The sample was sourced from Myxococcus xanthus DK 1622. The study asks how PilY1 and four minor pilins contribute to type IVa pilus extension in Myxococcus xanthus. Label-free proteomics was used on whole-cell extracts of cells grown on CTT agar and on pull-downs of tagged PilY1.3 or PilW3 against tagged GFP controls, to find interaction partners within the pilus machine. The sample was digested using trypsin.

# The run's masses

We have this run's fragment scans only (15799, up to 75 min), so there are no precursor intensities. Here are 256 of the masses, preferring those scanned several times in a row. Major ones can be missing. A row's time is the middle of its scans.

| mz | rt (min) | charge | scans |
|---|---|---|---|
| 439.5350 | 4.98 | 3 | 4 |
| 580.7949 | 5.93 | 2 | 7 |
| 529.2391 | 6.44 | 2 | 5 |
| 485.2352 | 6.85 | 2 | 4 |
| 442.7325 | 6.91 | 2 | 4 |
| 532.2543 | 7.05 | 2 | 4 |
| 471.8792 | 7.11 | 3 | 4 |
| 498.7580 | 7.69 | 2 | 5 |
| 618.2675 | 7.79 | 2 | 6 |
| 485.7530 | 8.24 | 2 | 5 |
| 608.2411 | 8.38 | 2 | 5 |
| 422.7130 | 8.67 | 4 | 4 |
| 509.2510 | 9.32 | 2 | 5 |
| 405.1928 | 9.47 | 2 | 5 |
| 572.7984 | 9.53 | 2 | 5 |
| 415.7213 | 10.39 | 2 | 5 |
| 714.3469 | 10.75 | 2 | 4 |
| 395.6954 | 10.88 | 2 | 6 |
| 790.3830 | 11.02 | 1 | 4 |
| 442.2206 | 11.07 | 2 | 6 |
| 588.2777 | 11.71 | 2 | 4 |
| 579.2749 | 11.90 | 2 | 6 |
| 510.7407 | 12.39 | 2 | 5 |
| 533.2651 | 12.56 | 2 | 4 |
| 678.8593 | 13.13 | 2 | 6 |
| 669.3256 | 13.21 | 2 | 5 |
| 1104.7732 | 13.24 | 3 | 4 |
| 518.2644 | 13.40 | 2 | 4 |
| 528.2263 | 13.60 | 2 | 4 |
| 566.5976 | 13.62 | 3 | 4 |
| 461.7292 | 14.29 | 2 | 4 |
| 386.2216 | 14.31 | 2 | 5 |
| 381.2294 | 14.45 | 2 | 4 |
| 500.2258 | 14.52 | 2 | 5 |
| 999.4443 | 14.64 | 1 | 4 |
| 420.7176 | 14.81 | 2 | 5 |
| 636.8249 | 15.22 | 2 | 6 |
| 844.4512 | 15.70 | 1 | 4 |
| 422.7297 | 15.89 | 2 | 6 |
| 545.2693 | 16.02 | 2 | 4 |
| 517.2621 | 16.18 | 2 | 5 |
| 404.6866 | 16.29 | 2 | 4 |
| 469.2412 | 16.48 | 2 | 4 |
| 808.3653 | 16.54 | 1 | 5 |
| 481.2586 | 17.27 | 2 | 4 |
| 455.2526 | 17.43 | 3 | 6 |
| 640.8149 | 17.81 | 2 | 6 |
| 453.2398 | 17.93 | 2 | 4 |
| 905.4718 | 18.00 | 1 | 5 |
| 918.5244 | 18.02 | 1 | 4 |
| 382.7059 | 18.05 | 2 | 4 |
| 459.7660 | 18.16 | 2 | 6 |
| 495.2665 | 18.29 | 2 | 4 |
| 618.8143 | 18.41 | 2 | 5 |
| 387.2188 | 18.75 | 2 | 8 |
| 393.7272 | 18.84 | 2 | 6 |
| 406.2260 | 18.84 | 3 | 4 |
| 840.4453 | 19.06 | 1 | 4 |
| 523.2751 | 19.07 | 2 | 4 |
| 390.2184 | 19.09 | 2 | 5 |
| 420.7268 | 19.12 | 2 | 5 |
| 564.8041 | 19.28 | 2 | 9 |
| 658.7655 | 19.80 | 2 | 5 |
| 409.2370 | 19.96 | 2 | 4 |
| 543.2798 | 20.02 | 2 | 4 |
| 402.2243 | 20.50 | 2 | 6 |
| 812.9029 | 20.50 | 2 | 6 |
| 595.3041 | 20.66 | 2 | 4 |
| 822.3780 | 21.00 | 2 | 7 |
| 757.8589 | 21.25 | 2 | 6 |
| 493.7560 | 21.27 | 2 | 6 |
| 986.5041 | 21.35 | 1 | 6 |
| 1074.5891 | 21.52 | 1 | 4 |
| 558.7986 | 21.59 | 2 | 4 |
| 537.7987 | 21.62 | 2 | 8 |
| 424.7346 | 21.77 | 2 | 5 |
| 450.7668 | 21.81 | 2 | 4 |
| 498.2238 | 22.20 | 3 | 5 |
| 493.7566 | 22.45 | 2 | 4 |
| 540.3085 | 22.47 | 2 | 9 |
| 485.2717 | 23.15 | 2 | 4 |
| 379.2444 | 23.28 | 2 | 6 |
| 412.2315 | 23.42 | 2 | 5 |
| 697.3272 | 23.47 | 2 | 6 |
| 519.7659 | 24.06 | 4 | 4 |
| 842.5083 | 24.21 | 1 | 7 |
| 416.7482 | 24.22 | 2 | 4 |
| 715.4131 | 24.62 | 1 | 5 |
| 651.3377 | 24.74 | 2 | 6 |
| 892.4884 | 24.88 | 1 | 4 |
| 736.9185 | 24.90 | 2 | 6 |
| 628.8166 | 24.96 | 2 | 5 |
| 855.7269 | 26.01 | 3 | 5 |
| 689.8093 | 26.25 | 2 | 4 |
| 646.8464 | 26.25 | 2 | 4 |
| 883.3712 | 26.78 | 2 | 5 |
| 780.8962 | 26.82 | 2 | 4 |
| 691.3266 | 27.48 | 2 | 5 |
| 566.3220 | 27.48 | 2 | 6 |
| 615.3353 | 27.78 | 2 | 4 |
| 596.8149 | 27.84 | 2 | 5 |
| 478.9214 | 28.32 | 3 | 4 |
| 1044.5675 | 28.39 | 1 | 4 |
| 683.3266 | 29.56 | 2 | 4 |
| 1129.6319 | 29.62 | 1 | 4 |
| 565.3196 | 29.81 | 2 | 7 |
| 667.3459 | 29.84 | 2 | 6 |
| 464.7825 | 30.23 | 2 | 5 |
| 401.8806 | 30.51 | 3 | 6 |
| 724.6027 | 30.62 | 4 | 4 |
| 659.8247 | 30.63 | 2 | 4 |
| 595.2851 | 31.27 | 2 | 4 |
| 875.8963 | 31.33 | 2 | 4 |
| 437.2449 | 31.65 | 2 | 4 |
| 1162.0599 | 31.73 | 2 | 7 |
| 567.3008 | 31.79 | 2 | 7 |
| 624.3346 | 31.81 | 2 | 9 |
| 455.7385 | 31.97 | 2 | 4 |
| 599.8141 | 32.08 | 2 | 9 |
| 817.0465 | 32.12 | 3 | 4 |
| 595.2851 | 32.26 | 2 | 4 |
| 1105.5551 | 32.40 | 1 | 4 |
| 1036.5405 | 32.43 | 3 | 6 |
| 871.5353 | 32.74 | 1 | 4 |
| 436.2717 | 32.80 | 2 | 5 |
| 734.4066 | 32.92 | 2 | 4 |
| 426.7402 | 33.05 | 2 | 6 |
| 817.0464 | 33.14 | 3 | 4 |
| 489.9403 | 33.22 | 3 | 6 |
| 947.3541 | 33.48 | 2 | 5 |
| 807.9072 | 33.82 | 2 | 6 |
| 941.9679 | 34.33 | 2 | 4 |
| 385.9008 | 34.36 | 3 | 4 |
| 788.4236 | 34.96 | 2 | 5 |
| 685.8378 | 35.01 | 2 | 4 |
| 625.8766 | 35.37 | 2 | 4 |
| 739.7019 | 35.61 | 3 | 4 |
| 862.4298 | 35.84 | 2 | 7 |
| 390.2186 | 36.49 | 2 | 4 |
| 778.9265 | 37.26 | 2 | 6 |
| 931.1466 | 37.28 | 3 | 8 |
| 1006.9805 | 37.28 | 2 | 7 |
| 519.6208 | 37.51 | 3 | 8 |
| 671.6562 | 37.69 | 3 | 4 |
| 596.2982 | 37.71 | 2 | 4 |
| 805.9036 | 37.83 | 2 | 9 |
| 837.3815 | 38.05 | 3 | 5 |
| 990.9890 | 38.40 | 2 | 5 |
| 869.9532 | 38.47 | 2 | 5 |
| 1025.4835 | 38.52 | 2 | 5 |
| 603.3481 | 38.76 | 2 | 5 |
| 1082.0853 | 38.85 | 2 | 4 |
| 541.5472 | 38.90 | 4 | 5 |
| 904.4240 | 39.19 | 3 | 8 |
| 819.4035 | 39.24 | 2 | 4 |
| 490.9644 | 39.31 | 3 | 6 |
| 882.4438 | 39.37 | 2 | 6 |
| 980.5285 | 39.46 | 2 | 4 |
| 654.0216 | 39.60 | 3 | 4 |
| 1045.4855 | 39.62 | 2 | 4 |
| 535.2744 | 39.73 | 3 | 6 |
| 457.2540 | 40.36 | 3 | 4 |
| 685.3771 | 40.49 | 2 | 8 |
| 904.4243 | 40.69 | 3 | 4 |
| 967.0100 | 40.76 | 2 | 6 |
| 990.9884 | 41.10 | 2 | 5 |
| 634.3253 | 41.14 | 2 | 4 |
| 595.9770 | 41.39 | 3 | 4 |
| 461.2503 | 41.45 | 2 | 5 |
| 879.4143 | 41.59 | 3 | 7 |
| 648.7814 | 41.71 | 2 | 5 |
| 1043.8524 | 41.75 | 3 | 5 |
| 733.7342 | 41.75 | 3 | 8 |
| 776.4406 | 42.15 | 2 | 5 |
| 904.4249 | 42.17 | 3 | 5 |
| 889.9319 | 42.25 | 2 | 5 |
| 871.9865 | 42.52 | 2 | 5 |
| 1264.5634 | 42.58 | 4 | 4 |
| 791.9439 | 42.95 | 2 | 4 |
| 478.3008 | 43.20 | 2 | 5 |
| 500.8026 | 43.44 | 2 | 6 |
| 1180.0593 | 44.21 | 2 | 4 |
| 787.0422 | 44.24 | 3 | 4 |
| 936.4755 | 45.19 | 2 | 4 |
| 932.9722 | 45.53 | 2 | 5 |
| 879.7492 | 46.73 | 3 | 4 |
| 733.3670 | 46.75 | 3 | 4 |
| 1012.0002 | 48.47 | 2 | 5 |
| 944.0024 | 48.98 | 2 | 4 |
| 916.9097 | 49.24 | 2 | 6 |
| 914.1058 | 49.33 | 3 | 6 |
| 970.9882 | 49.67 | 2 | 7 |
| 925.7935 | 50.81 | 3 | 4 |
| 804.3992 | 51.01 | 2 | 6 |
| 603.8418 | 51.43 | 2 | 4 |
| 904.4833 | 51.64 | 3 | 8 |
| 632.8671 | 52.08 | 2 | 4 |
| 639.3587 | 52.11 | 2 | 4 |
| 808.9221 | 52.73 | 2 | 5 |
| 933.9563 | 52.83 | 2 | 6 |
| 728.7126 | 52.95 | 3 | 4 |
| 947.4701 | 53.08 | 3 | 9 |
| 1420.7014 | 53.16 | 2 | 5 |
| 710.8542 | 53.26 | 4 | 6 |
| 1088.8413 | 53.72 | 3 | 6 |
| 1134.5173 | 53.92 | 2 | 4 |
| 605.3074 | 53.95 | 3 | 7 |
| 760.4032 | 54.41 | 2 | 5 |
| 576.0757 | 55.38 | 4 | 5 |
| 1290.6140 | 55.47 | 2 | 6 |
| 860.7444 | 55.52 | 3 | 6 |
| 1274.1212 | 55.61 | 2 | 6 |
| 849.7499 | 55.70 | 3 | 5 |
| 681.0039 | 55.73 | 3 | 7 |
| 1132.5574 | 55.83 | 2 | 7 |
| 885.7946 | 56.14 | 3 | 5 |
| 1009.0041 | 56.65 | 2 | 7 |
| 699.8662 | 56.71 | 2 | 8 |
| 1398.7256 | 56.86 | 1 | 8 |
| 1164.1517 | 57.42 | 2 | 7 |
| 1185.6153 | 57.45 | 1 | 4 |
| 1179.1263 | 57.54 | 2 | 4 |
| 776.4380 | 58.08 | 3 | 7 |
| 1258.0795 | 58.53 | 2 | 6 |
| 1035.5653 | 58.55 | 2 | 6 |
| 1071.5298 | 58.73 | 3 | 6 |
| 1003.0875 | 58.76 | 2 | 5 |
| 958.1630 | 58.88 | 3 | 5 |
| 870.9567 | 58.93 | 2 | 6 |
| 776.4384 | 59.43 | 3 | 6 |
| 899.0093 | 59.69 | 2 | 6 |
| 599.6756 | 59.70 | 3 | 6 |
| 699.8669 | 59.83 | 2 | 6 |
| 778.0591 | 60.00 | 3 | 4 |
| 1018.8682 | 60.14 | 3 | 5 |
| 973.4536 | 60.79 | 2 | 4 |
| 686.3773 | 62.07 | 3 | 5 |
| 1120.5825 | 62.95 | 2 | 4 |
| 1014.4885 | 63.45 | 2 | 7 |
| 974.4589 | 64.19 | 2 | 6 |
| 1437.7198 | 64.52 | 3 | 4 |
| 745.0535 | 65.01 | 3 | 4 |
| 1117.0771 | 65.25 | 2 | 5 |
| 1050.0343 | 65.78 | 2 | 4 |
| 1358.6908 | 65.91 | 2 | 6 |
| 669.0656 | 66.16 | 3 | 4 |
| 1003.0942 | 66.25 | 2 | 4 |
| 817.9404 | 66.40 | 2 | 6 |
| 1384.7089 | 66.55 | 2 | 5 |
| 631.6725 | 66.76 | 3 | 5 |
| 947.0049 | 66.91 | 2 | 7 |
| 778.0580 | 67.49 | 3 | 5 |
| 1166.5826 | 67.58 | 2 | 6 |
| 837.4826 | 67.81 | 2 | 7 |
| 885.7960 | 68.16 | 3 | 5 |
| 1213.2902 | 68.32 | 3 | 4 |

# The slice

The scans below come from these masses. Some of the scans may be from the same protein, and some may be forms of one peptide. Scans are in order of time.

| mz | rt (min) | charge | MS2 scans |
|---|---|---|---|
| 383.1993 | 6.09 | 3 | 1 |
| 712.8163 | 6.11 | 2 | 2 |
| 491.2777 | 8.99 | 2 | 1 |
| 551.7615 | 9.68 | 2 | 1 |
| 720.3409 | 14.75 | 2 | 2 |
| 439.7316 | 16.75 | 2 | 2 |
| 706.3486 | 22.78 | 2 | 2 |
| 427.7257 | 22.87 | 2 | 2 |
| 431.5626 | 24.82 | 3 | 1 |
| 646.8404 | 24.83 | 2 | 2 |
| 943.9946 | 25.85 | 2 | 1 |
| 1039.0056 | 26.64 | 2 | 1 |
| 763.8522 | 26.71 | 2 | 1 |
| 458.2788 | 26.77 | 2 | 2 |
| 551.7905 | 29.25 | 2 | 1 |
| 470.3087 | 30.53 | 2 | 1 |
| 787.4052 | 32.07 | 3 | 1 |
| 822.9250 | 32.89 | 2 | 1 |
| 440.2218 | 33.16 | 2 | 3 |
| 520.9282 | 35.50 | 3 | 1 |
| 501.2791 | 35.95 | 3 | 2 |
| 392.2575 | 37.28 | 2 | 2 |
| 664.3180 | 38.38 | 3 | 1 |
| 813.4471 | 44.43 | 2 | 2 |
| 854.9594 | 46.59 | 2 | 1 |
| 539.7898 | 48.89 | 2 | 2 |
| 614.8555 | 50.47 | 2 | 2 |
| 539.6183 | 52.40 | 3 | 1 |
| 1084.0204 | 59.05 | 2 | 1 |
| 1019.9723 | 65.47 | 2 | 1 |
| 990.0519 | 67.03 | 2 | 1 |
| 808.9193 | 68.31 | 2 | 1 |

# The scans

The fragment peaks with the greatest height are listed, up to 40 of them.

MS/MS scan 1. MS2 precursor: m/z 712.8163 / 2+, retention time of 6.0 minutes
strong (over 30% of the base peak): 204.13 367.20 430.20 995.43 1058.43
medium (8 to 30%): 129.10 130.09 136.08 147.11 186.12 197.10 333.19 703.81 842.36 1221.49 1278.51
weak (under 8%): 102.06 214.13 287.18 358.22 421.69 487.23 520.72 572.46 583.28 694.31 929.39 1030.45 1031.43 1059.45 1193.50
Ions assigned:
102.06,imm. E
129.10,y1-18
130.09,y1-17
136.08,imm. Y
147.11,y1
186.12,y2-18
197.10,b2-17
204.13,y2
214.13,b2
287.18,a3
367.20,y3
421.69,b8^2
430.20,b4
487.23,b5
520.72,b10-18^2
583.28,y5
694.31,y6-18
703.81,p-18^2
842.36,b8
929.39,b9
995.43,y9
1058.43,b10
1193.50,y11-18
1221.49,b11
1278.51,b12
Proposed peptide: GRTDGPEESEYGK, probability 99%

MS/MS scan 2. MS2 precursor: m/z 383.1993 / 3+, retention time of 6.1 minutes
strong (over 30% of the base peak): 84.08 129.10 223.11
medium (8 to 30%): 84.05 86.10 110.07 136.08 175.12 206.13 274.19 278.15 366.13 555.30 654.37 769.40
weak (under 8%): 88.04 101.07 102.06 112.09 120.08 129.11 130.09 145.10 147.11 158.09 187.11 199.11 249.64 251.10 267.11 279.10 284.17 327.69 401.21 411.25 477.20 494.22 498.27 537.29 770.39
Ions assigned:
84.08,imm. K-17
88.04,imm. D
110.07,imm. H
112.09,imm. R-17
136.08,imm. Y
158.09,y1-17
175.12,y1
199.11,b2-17
206.13,y3^2
223.11,int SY-28
249.64,y4^2
251.10,int SY
274.19,y2
278.15,y5^2
279.10,int YD
327.69,y6^2
366.13,int SYD
411.25,y3
477.20,b4-17
494.22,b4
498.27,y4
537.29,y5-18
555.30,y5
654.37,y6
769.40,y7
Proposed peptide: KSYDVGSHVR, probability 99%

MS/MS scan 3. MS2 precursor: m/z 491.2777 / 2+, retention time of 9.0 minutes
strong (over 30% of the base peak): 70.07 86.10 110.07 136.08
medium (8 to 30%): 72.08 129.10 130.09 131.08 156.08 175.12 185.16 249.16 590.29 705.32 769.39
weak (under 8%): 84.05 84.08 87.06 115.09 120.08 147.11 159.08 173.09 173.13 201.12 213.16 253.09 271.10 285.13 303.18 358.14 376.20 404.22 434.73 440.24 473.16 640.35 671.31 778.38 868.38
Ions assigned:
72.08,imm. V
84.05,imm. E-18
86.10,imm. L/I
110.07,imm. H
173.13,int SL-28
175.12,y1
185.16,a2
201.12,int SL
213.16,b2
303.18,y2
376.20,y6-18^2
404.22,b7^2
434.73,y7^2
440.24,y3
640.35,y5
769.39,y6
Proposed peptide: LVESLHQR, probability 99%

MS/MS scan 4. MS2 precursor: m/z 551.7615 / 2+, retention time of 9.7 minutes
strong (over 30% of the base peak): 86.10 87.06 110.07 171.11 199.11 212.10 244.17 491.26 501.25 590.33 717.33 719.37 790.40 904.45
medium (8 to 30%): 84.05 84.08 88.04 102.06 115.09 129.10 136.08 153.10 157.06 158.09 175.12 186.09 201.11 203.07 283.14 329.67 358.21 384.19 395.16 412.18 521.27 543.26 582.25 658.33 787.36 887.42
Ions assigned:
84.05,imm. E-18
84.08,imm. K-17
86.10,imm. L/I
87.06,imm. N
88.04,imm. D
102.06,imm. E
110.07,imm. H
129.10,y1-18
136.08,imm. Y
203.07,b2
244.17,y2
329.67,y5^2
358.21,y3
521.27,y4
582.25,b5
658.33,y5
787.36,y6
Proposed peptide: SDLEHYNPK, probability 99%

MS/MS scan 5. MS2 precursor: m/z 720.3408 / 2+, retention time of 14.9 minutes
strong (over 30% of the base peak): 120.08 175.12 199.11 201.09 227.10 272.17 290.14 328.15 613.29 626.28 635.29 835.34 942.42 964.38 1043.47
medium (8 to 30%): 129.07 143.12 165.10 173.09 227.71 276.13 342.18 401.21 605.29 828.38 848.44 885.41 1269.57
Ions assigned:
143.12,a2
175.12,y1
199.11,int PE-28
227.10,int PE
272.17,y2
328.15,int PET
401.21,y3
613.29,y5
626.28,y12-18^2
635.29,y12^2
828.38,y7
885.41,y8
942.42,y9
1043.47,y10
1269.57,y12
Proposed peptide: GLPETGGSQPDEPR, probability 99%

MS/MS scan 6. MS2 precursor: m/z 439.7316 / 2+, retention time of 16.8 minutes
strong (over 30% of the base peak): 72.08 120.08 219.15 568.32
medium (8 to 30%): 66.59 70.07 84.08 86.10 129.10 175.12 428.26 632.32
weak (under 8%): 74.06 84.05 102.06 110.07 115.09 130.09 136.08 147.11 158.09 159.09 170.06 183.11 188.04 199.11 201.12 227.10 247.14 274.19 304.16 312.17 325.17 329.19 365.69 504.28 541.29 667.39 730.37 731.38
Ions assigned:
70.07,imm. P
72.08,imm. V
120.08,imm. F
158.09,y1-17
175.12,y1
219.15,a2
247.14,b2
304.16,b3
312.17,y3-17
329.19,y3
428.26,y4
568.32,y6-64
632.32,y6
667.39,y7-64
731.38,y7
Proposed peptide: FVGM[Oxidation]VGPR, probability 99%

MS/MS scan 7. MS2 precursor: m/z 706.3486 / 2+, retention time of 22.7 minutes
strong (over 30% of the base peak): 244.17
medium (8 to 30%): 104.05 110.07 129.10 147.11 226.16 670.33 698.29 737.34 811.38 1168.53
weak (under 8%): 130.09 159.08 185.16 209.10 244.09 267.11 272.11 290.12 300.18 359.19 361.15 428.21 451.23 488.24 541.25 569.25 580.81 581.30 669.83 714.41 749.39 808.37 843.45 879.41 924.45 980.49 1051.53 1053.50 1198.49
Ions assigned:
104.05,imm. M
110.07,imm. H
129.10,y1-18
130.09,y1-17
147.11,y1
159.08,b2
209.10,int AH
226.16,y2-18
244.17,y2
267.11,int HE
272.11,b3-18
290.12,b3
359.19,y3
361.15,b4
451.23,int AHEL
488.24,y4
541.25,a6
569.25,b6
698.29,b7
714.41,y6
811.38,b8
843.45,y7
924.45,b9
980.49,y8
1051.53,y9
1053.50,b10
1168.53,b11
Proposed peptide: ASMAAHELLEDPK, probability 99%

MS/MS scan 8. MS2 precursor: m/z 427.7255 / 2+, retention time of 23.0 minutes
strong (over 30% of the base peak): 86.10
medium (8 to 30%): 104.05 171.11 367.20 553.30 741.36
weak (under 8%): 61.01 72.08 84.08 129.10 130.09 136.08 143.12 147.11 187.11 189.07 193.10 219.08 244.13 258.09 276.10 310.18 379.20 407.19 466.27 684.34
Ions assigned:
72.08,imm. V
84.08,imm. K-17
86.10,imm. L/I
104.05,imm. M
129.10,y1-18
130.09,y1-17
136.08,imm. Y
143.12,a2
147.11,y1
171.11,b2
187.11,int SV
189.07,int GM
219.08,int MS
244.13,int SVG
258.09,int GMS-18
276.10,int GMS
310.18,y2
367.20,y3
407.19,int SVGY
466.27,y4
553.30,y5
684.34,y6
741.36,y7
Proposed peptide: LGMSVGYK, probability 99%

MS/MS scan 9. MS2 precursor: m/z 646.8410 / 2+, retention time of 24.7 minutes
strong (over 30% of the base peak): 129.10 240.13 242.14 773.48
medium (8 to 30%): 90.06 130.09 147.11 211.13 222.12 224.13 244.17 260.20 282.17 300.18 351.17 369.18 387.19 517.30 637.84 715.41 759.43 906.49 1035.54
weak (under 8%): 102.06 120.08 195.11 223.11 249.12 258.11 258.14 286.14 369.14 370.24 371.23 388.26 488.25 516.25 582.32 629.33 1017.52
Ions assigned:
102.06,a1
120.08,imm. F
129.10,y1-18
130.09,y1-17
147.11,y1
240.13,b2-18
258.14,b2
260.20,y2
369.18,b3-18
370.24,y3-18
371.23,y3-17
387.19,b3
388.26,y3
516.25,b4-18
517.30,y4
582.32,y9^2
629.33,b5-18
637.84,p-18^2
759.43,y6
906.49,y7
1017.52,y8-18
1035.54,y8
Proposed peptide: EKEFLEEQLK, probability 99%

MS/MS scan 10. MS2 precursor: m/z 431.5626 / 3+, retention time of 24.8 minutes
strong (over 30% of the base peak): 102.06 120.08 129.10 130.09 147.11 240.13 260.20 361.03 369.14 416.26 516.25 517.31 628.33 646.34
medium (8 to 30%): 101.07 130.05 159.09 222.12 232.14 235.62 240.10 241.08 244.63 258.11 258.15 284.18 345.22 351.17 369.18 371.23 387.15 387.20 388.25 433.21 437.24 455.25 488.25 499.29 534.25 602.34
The same neutral mass as scan 9, at another charge and at about the same time. The peaks in common include scan 9's b2, y1, y2 and y3.
Ions assigned:
101.07,imm. Q
102.06,a1
120.08,imm. F
129.10,y1-18
130.09,y1-17
147.11,y1
240.10,int EQ-18
240.13,b2-18
258.11,int EQ
258.15,b2
260.20,y2
369.14,int EEQ-18
369.18,b3-18
371.23,y3-17
387.15,int EEQ
388.25,y3
499.29,y4-18
516.25,b4-18
534.25,b4
628.33,y5-18
646.34,y5
Proposed peptide: EKEFLEEQLK, probability 99%

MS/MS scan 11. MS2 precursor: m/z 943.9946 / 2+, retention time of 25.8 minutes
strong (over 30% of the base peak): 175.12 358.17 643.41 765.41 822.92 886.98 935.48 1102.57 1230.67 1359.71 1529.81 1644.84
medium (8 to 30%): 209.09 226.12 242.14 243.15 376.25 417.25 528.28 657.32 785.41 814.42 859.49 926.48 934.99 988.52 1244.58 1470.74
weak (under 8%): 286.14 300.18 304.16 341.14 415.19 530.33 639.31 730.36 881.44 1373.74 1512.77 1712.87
Ions assigned:
175.12,y1
226.12,b2-17
243.15,b2
286.14,int DGL
304.16,y2
341.14,b3-17
358.17,b3
417.25,y3
528.28,b5
530.33,y4
639.31,b6-18
643.41,y5
657.32,b6
765.41,y13^2
785.41,b7
814.42,y14-17^2
822.92,y14^2
859.49,y7
881.44,b8-18
886.98,y15^2
934.99,p-18^2
935.48,p-17^2
988.52,y8
1102.57,y9
1230.67,y10
1244.58,b11
1359.71,y11
1470.74,b13
1529.81,y13
1644.84,y14
1712.87,b15
Proposed peptide: NKDGLEKNETDIILER, probability 99%

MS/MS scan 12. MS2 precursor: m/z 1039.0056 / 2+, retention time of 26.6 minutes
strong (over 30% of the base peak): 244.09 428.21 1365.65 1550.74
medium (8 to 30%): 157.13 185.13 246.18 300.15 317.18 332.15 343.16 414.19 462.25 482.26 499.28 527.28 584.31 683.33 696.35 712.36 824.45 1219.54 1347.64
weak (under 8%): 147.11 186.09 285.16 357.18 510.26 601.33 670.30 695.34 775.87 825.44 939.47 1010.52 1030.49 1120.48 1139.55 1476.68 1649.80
Ions assigned:
147.11,y1
157.13,a2
185.13,b2
186.09,int GQ
244.09,int DQ
246.18,y2
285.16,int QVG
300.15,b3
343.16,int DQV
357.18,int LDQ
428.21,b4
462.25,y4
499.28,a5
510.26,b5-17
527.28,b5
584.31,b6
670.30,int PEEADK
683.33,y12^2
695.34,b7-17
696.35,y6
712.36,b7
775.87,y14^2
824.45,y7
939.47,y8
1010.52,y9
1030.49,p-17^2
1139.55,y10
1347.64,y12-18
1365.65,y12
1476.68,y13-17
1550.74,y14
1649.80,y15
Proposed peptide: ALDQVGQPEEADKSFSEVK, probability 99%

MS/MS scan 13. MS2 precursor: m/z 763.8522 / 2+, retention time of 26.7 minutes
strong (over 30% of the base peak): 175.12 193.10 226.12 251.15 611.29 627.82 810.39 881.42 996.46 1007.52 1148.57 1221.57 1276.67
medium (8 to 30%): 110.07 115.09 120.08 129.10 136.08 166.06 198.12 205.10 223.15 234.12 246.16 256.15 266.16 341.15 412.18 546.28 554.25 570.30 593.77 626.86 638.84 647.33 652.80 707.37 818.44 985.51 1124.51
Ions assigned:
110.07,imm. H
120.08,imm. F
136.08,imm. Y
175.12,y1
198.12,int PQ-28
205.10,b2
226.12,int PQ
341.15,int PQD
412.18,int PQDA
546.28,y4
554.25,y9-17^2
611.29,y10^2
647.33,y5
652.80,y11-18^2
810.39,y6
881.42,y7
996.46,y8
1124.51,y9
1221.57,y10
Proposed peptide: FGTPQDAYTSFHR, probability 99%

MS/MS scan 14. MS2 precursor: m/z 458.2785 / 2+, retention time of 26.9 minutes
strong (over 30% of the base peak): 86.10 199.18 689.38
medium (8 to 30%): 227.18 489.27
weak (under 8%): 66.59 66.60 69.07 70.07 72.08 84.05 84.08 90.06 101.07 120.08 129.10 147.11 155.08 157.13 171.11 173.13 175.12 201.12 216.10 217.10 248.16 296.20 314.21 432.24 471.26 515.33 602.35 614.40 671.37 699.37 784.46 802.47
Ions assigned:
70.07,imm. P
84.08,imm. K-17
86.10,imm. L/I
129.10,y1-18
147.11,y1
155.08,int GP
171.11,int LG
173.13,int LS-28
199.18,a2
201.12,int LS
227.18,b2
248.16,y2
296.20,b3-18
314.21,b3
432.24,y4
471.26,y5-18
489.27,y5
602.35,y6
671.37,y7-18
689.38,y7
802.47,y8
Proposed peptide: ILSLGPSTK, probability 99%

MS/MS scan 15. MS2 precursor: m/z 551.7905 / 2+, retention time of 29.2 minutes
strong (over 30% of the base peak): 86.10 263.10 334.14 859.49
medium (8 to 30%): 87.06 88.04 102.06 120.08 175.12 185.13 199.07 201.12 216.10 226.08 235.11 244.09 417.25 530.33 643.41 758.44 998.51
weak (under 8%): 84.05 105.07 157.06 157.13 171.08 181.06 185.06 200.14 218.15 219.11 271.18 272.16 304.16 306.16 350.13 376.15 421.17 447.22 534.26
Relative to scan 11, this peptide measures about 784.41 Da lighter. Recurring here: that scan's y1, y2, y3, y4, y5 and y7.
Ions assigned:
84.05,imm. E-18
86.10,imm. L/I
87.06,a1
88.04,imm. D
102.06,imm. E
175.12,y1
216.10,a2
226.08,b2-18
244.09,b2
304.16,y2
417.25,y3
530.33,y4
643.41,y5
758.44,y6
859.49,y7
Proposed peptide: NETDIILER, probability 99%

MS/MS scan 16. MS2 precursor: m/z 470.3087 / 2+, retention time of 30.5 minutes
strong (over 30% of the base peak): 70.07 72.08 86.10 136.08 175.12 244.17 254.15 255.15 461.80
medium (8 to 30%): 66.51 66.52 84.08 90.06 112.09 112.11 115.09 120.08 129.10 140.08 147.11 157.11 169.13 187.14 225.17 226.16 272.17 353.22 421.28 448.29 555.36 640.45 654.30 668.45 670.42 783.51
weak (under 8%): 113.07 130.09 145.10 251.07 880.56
Ions assigned:
70.07,imm. P
86.10,imm. L/I
112.09,imm. R-17
157.11,y1-18
175.12,y1
255.15,y2-17
272.17,y2
461.80,p-17^2
555.36,b5
640.45,a6
668.45,b6
670.42,y6
783.51,y7
Proposed peptide: RLALTIPR, probability 99%

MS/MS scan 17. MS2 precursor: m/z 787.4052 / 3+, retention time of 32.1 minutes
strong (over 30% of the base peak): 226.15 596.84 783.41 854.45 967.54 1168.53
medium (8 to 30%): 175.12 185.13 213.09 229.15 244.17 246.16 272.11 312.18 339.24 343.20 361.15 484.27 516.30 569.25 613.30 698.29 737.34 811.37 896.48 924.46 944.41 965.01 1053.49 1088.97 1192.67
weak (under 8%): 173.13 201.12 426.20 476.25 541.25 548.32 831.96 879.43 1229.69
Against scan 7, the neutral mass is about 948.51 Da heavier. Shared peaks include scan 7's b4, b6, b7, b8, b9, b10 and b11. Moved by the same mass: that scan's y2 to 1192.67 (y11 here).
Ions assigned:
175.12,y1
185.13,int LA
213.09,int DP
226.15,int PK
246.16,y2
272.11,b3-18
339.24,int PKL
361.15,b4
476.25,y4
484.27,y9^2
541.25,a6
548.32,y10^2
569.25,b6
596.84,y11^2
613.30,y5
698.29,b7
783.41,y7
811.37,b8
831.96,y15^2
854.45,y8
896.48,y16^2
924.46,b9
965.01,y17^2
967.54,y9
1053.49,b10
1168.53,b11
1192.67,y11
Proposed peptide: ASMAAHELLEDPKLAGLHTEAR, probability 99%

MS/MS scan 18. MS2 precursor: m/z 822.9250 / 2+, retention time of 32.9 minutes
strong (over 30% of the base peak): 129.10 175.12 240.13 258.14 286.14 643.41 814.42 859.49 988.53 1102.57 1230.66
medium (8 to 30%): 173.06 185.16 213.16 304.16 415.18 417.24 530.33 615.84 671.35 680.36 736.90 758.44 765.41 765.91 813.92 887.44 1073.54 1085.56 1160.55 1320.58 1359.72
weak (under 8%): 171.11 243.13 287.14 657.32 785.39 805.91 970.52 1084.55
Against scan 11, the neutral mass is about 242.14 Da lighter. The peaks in common include that scan's y4, y5, y7, y8, y9, y10, y11 and y13^2. Shifted by that mass: that scan's b5 to 286.14 (b3 here), b6 to 415.18 (b4 here).
Ions assigned:
171.11,int GL
173.06,b2
175.12,y1
243.13,int LE
258.14,a3
286.14,b3
304.16,y2
415.18,b4
417.24,y3
530.33,y4
615.84,y10^2
643.41,y5
657.32,b6
671.35,b12^2
680.36,y11^2
736.90,y12^2
758.44,y6
765.41,y13^2
765.91,y13^2 M+1
813.92,p-18^2
814.42,p-17^2
859.49,y7
970.52,y8-18
988.53,y8
1085.56,y9-17
1102.57,y9
1230.66,y10
1359.72,y11
Proposed peptide: DGLEKNETDIILER, probability 99%

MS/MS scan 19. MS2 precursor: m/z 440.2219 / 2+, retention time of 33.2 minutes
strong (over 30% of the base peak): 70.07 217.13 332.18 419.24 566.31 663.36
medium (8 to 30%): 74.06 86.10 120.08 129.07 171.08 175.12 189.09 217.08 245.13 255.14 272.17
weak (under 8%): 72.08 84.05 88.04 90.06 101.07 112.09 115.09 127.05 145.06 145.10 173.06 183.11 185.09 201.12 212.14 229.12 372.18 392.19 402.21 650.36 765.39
Ions assigned:
70.07,imm. P
74.06,a1
88.04,imm. D
112.09,imm. R-17
120.08,imm. F
175.12,y1
189.09,a2
217.08,b2
217.13,int PF-28
245.13,int PF
255.14,y2-17
272.17,y2
332.18,y5^2
392.19,int PFF
402.21,y3-17
419.24,y3
566.31,y4
663.36,y5
Proposed peptide: TDPFFPR, probability 99%

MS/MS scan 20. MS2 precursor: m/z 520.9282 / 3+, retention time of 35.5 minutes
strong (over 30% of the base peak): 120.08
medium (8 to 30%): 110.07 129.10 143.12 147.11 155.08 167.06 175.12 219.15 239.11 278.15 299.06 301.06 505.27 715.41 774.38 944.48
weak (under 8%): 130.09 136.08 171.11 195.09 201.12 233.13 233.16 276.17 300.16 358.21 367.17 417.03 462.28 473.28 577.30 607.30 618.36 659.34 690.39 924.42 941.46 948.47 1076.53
Ions assigned:
110.07,imm. H
120.08,imm. F
129.10,y1-18
130.09,y1-17
147.11,y1
201.12,int VT
219.15,a2
239.11,int TH
278.15,y2
300.16,int LDA
367.17,int THQ
462.28,y4
577.30,y5
607.30,y10^2
690.39,y6
948.47,y8
1076.53,y9
Proposed peptide: FVTHQEELDALMK, probability 99%

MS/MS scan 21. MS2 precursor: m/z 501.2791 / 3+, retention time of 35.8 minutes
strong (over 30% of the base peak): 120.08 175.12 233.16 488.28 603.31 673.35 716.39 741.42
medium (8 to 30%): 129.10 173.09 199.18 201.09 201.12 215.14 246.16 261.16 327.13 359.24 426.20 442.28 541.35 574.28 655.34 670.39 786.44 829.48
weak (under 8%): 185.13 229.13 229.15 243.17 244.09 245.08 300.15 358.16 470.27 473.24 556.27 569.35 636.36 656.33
Ions assigned:
175.12,y1
185.13,int IA
201.12,int TV
229.13,y2-17
244.09,int NE
245.08,int DE
246.16,y2
358.16,int LDE
359.24,y3
470.27,y4-18
473.24,b4
488.28,y4
556.27,b5-18
574.28,b5
603.31,y5
655.34,b6-18
673.35,b6
716.39,y6
786.44,b7
829.48,y7
Proposed peptide: TKNETVILDEIAR, probability 99%
Probably co-isolated: FIAEVIRPG [z=2] - y2 173.09, b2 261.16, y4 442.28, y5 541.35, y6 670.39, y7 741.42

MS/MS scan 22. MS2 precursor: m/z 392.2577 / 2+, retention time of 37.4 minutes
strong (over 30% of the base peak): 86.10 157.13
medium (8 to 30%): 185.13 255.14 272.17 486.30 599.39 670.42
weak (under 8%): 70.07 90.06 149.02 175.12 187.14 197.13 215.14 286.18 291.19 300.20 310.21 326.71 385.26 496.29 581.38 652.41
Compared with scan 16, the neutral mass is about 156.10 Da lighter. Shared peaks include scan 16's y1, y2 and y6.
Ions assigned:
70.07,imm. P
86.10,imm. L/I
157.13,a2
175.12,y1
185.13,b2
187.14,int LT-28
197.13,int LT-18
215.14,int LT
255.14,y2-17
272.17,y2
286.18,int ALT
291.19,y5-18^2
300.20,y5^2
326.71,y6-18^2
385.26,y3
486.30,y4
581.38,y5-18
599.39,y5
652.41,y6-18
670.42,y6
Proposed peptide: LALTIPR, probability 99%

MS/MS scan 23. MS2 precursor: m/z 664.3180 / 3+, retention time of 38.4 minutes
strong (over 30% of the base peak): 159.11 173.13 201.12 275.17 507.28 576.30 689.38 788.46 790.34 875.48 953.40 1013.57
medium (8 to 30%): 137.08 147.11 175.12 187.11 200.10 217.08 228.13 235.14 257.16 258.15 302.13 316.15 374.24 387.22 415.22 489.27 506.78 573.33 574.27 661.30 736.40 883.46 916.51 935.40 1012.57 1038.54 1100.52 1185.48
Ions assigned:
147.11,y1
159.11,int SV-28
173.13,int LS-28
187.11,int SV
201.12,int LS
217.08,int SE
228.13,int VQ
257.16,y2-18
258.15,y2-17
275.17,y2
302.13,int SDV
316.15,int LSD
374.24,y3
387.22,int SVLS
415.22,int VLSD
489.27,y4
574.27,b5
576.30,y5
661.30,b6
689.38,y6
788.46,y7
790.34,b7
875.48,y8
935.40,b8-18
953.40,b8
1038.54,y9
1185.48,b10-18
Proposed peptide: KNMEASEYYSVLSDVQK, probability 99%

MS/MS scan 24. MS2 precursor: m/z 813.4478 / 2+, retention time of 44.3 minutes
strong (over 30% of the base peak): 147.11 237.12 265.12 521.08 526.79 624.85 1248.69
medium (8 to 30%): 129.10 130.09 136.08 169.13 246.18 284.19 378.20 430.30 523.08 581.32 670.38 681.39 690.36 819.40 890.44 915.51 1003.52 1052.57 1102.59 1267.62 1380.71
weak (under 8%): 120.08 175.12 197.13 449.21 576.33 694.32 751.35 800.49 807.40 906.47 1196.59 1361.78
Ions assigned:
129.10,y1-18
130.09,y1-17
136.08,imm. Y
147.11,y1
169.13,int PV-28
197.13,int PV
237.12,a2
246.18,y2
265.12,b2
378.20,b3
430.30,y4
449.21,int PVHD
526.79,y9^2
576.33,y10^2
624.85,y11^2
681.39,y12^2
690.36,int PVHDQL
800.49,y7
915.51,y8
1052.57,y9
1196.59,b10
1248.69,y11
1267.62,b11
1361.78,y12
1380.71,b12
Proposed peptide: TYLPVHDQLEALVK, probability 99%

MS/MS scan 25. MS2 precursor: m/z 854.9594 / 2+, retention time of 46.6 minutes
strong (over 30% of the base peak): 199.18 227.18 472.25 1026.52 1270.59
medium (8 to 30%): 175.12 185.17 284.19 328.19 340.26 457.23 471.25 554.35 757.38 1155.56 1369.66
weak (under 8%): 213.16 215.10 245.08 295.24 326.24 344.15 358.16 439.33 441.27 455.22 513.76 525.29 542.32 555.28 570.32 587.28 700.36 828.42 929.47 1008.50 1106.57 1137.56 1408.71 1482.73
Ions assigned:
175.12,y1
185.17,int IV-28
199.18,a2
213.16,int IV
215.10,int VD
227.18,b2
245.08,int DE
326.24,int LIV
328.19,int IVD
340.26,b3
344.15,int VDE
439.33,b4
441.27,int LIVD
455.22,y4-17
457.23,int IVDE
472.25,y4
513.76,y10^2
554.35,b5
555.28,int PTAGLD
587.28,y5
700.36,y6
757.38,y7
828.42,y8
929.47,y9
1026.52,y10
1137.56,y11-18
1155.56,y11
1270.59,y12
1369.66,y13
1482.73,y14
Proposed peptide: LLIVDEPTAGLDPAER, probability 99%

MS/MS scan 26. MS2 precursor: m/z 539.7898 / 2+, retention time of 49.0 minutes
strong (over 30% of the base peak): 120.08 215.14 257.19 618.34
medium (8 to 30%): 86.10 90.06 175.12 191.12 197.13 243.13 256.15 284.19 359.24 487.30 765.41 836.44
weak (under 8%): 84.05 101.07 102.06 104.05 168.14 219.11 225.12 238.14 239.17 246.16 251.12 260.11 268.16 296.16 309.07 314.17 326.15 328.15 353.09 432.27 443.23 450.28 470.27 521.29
Ions assigned:
84.05,imm. E-18
86.10,imm. L/I
101.07,imm. Q
102.06,a1
104.05,imm. M
120.08,imm. F
175.12,y1
191.12,int AF-28
215.14,a2
219.11,int AF
225.12,b2-18
243.13,b2
246.16,y2
260.11,int MQ
296.16,b3-18
314.17,b3
359.24,y3
443.23,b4-18
470.27,y4-17
487.30,y4
618.34,y5
765.41,y6
836.44,y7
Proposed peptide: ELAFMQLAR, probability 99%

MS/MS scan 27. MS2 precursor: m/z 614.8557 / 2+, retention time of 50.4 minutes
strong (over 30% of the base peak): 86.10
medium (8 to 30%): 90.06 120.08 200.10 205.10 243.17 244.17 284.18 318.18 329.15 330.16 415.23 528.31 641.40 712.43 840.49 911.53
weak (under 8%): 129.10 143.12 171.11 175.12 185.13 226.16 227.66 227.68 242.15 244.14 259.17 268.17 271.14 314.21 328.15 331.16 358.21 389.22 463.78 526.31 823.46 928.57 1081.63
Ions assigned:
86.10,imm. L/I
120.08,imm. F
129.10,y1-18
143.12,int GI-28
171.11,int GI
185.13,int IA
200.10,int AQ
205.10,b2
226.16,y2-18
242.15,int GIA
244.17,y2
271.14,int AQA
318.18,b3
358.21,y3
389.22,b4
415.23,y4
528.31,y5
641.40,y6
712.43,y7
823.46,y8-17
840.49,y8
911.53,y9
1081.63,y11
Proposed peptide: FGIAQALLGNPK, probability 99%

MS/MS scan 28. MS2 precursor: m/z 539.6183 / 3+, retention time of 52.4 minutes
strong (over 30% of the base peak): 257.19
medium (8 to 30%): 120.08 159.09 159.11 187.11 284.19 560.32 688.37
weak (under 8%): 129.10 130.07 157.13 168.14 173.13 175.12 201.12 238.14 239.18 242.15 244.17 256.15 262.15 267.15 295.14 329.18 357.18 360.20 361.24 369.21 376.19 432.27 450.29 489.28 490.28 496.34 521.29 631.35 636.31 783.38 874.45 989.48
Ions assigned:
159.09,imm. W
159.11,a2
175.12,y1
187.11,b2
262.15,y2
329.18,int SLQ
357.18,int QLD
369.21,b4-18
376.19,y3
560.32,y5
631.35,y6
688.37,y7
874.45,y8
989.48,y9
Proposed peptide: SVSLQLDWGAAINSR, probability 99%

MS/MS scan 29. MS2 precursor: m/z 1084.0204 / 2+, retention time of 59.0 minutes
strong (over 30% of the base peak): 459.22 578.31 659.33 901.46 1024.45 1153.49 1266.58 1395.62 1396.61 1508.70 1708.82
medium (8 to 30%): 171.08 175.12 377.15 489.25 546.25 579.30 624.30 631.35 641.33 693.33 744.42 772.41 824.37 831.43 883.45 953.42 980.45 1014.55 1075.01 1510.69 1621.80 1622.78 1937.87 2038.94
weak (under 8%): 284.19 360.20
Ions assigned:
175.12,y1
360.20,y3
459.22,b4
546.25,b5
578.31,y5
641.33,b6-18
659.33,b6
693.33,y6
772.41,b7
824.37,y7
883.45,b8-18
901.46,b8
953.42,y8
1014.55,b9
1024.45,y9
1075.01,p-18^2
1153.49,y10
1266.58,y11
1395.62,y12
1508.70,y13
1621.80,y14
1708.82,y15
2038.94,y18
Proposed peptide: KTNDSILELEAEMDAFANR, probability 99%

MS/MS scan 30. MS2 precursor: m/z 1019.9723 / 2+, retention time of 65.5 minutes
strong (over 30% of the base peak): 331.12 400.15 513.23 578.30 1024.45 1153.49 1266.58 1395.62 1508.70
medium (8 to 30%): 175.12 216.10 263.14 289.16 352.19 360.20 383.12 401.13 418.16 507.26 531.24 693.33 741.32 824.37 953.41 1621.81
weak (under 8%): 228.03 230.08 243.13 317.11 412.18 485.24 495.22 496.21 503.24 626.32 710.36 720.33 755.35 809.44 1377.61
Compared with scan 29, this peptide measures about 128.10 Da lighter. Shared peaks include that scan's y6, y7, y8, y9, y10, y11, y12 and y13. Shifted by that mass: scan 29's b4 to 331.12 (b3 here), b5 to 418.16 (b4 here), b6 to 531.24 (b5 here).
Ions assigned:
175.12,y1
216.10,b2
230.08,int ND
243.13,int LE
289.16,y2
317.11,int NDS
331.12,b3
360.20,y3
400.15,b4-18
401.13,b4-17
418.16,b4
503.24,a5
507.26,y4
513.23,b5-18
531.24,b5
578.30,y5
626.32,b6-18
693.33,y6
755.35,b7-18
824.37,y7
953.41,y8
1024.45,y9
1153.49,y10
1266.58,y11
1377.61,y12-18
1395.62,y12
1508.70,y13
Proposed peptide: TNDSILELEAEMDAFANR, probability 99%

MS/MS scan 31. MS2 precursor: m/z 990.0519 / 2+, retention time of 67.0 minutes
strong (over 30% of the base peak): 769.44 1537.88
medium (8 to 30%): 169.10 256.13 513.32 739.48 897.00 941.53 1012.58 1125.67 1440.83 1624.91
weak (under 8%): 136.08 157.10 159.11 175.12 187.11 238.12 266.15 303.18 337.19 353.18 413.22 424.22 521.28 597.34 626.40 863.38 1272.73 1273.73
Ions assigned:
159.11,a2
169.10,b2-18
175.12,y1
187.11,b2
238.12,int PAS-18
256.13,int PAS
266.15,b3-18
303.18,y3
337.19,b4-18
353.18,int PASP
413.22,int PPAF
424.22,b5-18
513.32,y5
521.28,b6-18
597.34,int PPAFLA
626.40,y6
739.48,y7
769.44,y15^2
897.00,y18^2
941.53,y9
1012.58,y10
1125.67,y11
1272.73,y12
1273.73,y12 M+1
1440.83,y14
1537.88,y15
1624.91,y16
Proposed peptide: SVPASPPAFLASDILPLGAR, probability 99%

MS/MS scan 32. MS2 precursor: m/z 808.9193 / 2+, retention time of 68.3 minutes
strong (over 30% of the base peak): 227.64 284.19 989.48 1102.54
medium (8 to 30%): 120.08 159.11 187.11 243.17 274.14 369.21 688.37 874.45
The same neutral mass as scan 28, in a different charge state, but 16 min later. Recurring here: that scan's b2, y7, y8 and y9.
Ions assigned:
159.11,a2
187.11,b2
274.14,b3
369.21,b4-18
688.37,y7
874.45,y8
989.48,y9
1102.54,y10
Proposed peptide: SVSLQLDWGAAINSR, probability 90%

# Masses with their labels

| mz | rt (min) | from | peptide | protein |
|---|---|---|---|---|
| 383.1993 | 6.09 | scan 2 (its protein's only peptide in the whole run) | KSYDVGSHVR | PilZ domain-containing protein (Q1D3N8) (rests on one peptide) |
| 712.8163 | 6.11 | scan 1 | GRTDGPEESEYGK | Outer membrane protein beta-barrel domain-containing protein (Q1D0J9) |
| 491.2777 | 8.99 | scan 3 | LVESLHQR | Multidrug ABC transporter ATP-binding protein (A0A1P8VQ76) |
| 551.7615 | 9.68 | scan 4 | SDLEHYNPK | Lipoprotein (Q1D0C9) |
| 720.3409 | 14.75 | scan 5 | GLPETGGSQPDEPR | Lipoprotein (Q1CXY3) |
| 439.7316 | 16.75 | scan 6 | FVGM[Oxidation]VGPR | Outer membrane protein beta-barrel domain-containing protein (Q1D0J9) |
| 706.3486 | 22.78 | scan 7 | ASMAAHELLEDPK | Tetratricopeptide repeat protein (Q1D9B3) |
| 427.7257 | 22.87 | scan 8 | LGMSVGYK | Outer membrane protein beta-barrel domain-containing protein (Q1D0J9) |
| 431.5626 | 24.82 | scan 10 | EKEFLEEQLK | Tetratricopeptide repeat protein (Q1D9B3) |
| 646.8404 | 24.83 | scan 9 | EKEFLEEQLK | Tetratricopeptide repeat protein (Q1D9B3) |
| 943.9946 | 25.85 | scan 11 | NKDGLEKNETDIILER | Tetratricopeptide repeat protein (Q1D9B3) |
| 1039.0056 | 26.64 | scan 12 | ALDQVGQPEEADKSFSEVK | Tetratricopeptide repeat protein (Q1D9B3) |
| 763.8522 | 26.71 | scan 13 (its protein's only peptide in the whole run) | FGTPQDAYTSFHR | Lipoprotein (Q1D094) (rests on one peptide) |
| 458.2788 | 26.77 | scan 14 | ILSLGPSTK | Tetratricopeptide repeat protein (Q1D9B3) |
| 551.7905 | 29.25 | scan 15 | NETDIILER | Tetratricopeptide repeat protein (Q1D9B3) |
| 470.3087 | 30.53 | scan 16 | RLALTIPR | Tetratricopeptide repeat protein (Q1D9B3) |
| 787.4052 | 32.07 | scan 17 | ASMAAHELLEDPKLAGLHTEAR | Tetratricopeptide repeat protein (Q1D9B3) |
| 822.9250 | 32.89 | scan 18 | DGLEKNETDIILER | Tetratricopeptide repeat protein (Q1D9B3) |
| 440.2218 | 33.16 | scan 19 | TDPFFPR | Tetratricopeptide repeat protein (Q1D9B3) |
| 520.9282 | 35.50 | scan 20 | FVTHQEELDALMK | Multidrug ABC transporter ATP-binding protein (A0A1P8VQ76) |
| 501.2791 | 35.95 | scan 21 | TKNETVILDEIAR | Tetratricopeptide repeat protein (Q1D9B3) |
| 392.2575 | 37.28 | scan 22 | LALTIPR | Tetratricopeptide repeat protein (Q1D9B3) |
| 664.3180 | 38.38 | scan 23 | KNMEASEYYSVLSDVQK | Tetratricopeptide repeat protein (Q1D9B3) |
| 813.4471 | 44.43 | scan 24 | TYLPVHDQLEALVK | Tetratricopeptide repeat protein (Q1D9B3) |
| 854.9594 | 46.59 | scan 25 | LLIVDEPTAGLDPAER | Multidrug ABC transporter ATP-binding protein (A0A1P8VQ76) |
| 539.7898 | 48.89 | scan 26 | ELAFMQLAR | Tetratricopeptide repeat protein (Q1D9B3) |
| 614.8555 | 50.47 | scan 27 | FGIAQALLGNPK | Multidrug ABC transporter ATP-binding protein (A0A1P8VQ76) |
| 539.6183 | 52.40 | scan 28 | SVSLQLDWGAAINSR | Outer membrane protein beta-barrel domain-containing protein (Q1D0J9) |
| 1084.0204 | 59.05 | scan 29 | KTNDSILELEAEMDAFANR | Tetratricopeptide repeat protein (Q1D9B3) |
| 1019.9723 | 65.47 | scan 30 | TNDSILELEAEMDAFANR | Tetratricopeptide repeat protein (Q1D9B3) |
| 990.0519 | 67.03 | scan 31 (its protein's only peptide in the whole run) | SVPASPPAFLASDILPLGAR | pgoX (rests on one peptide) |
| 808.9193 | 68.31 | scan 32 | SVSLQLDWGAAINSR | Outer membrane protein beta-barrel domain-containing protein (Q1D0J9) |

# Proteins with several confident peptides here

- Scans 1, 6, 8, 28 and 32: 4 peptides of Outer membrane protein beta-barrel domain-containing protein (MXAN_5686, Q1D0J9). These scans cover residues 28-40, 50-64, 105-112 and 180-187 of its 188 residues.
- Scans 3, 20, 25 and 27: 4 peptides of Multidrug ABC transporter ATP-binding protein (A0A1P8VQ76). These scans cover residues 163-190, 240-247 and 252-264 of its 313 residues.
- Scans 7, 9, 10, 11, 12, 14, 15, 16, 17, 18, 19, 21, 22, 23, 24, 26, 29 and 30: 17 peptides of Tetratricopeptide repeat protein (MXAN_2541, Q1D9B3). These scans cover residues 161-182, 205-213, 229-241, 269-302, 363-371, 463-493, 495-510, 523-541 and 602-611 of its 673 residues.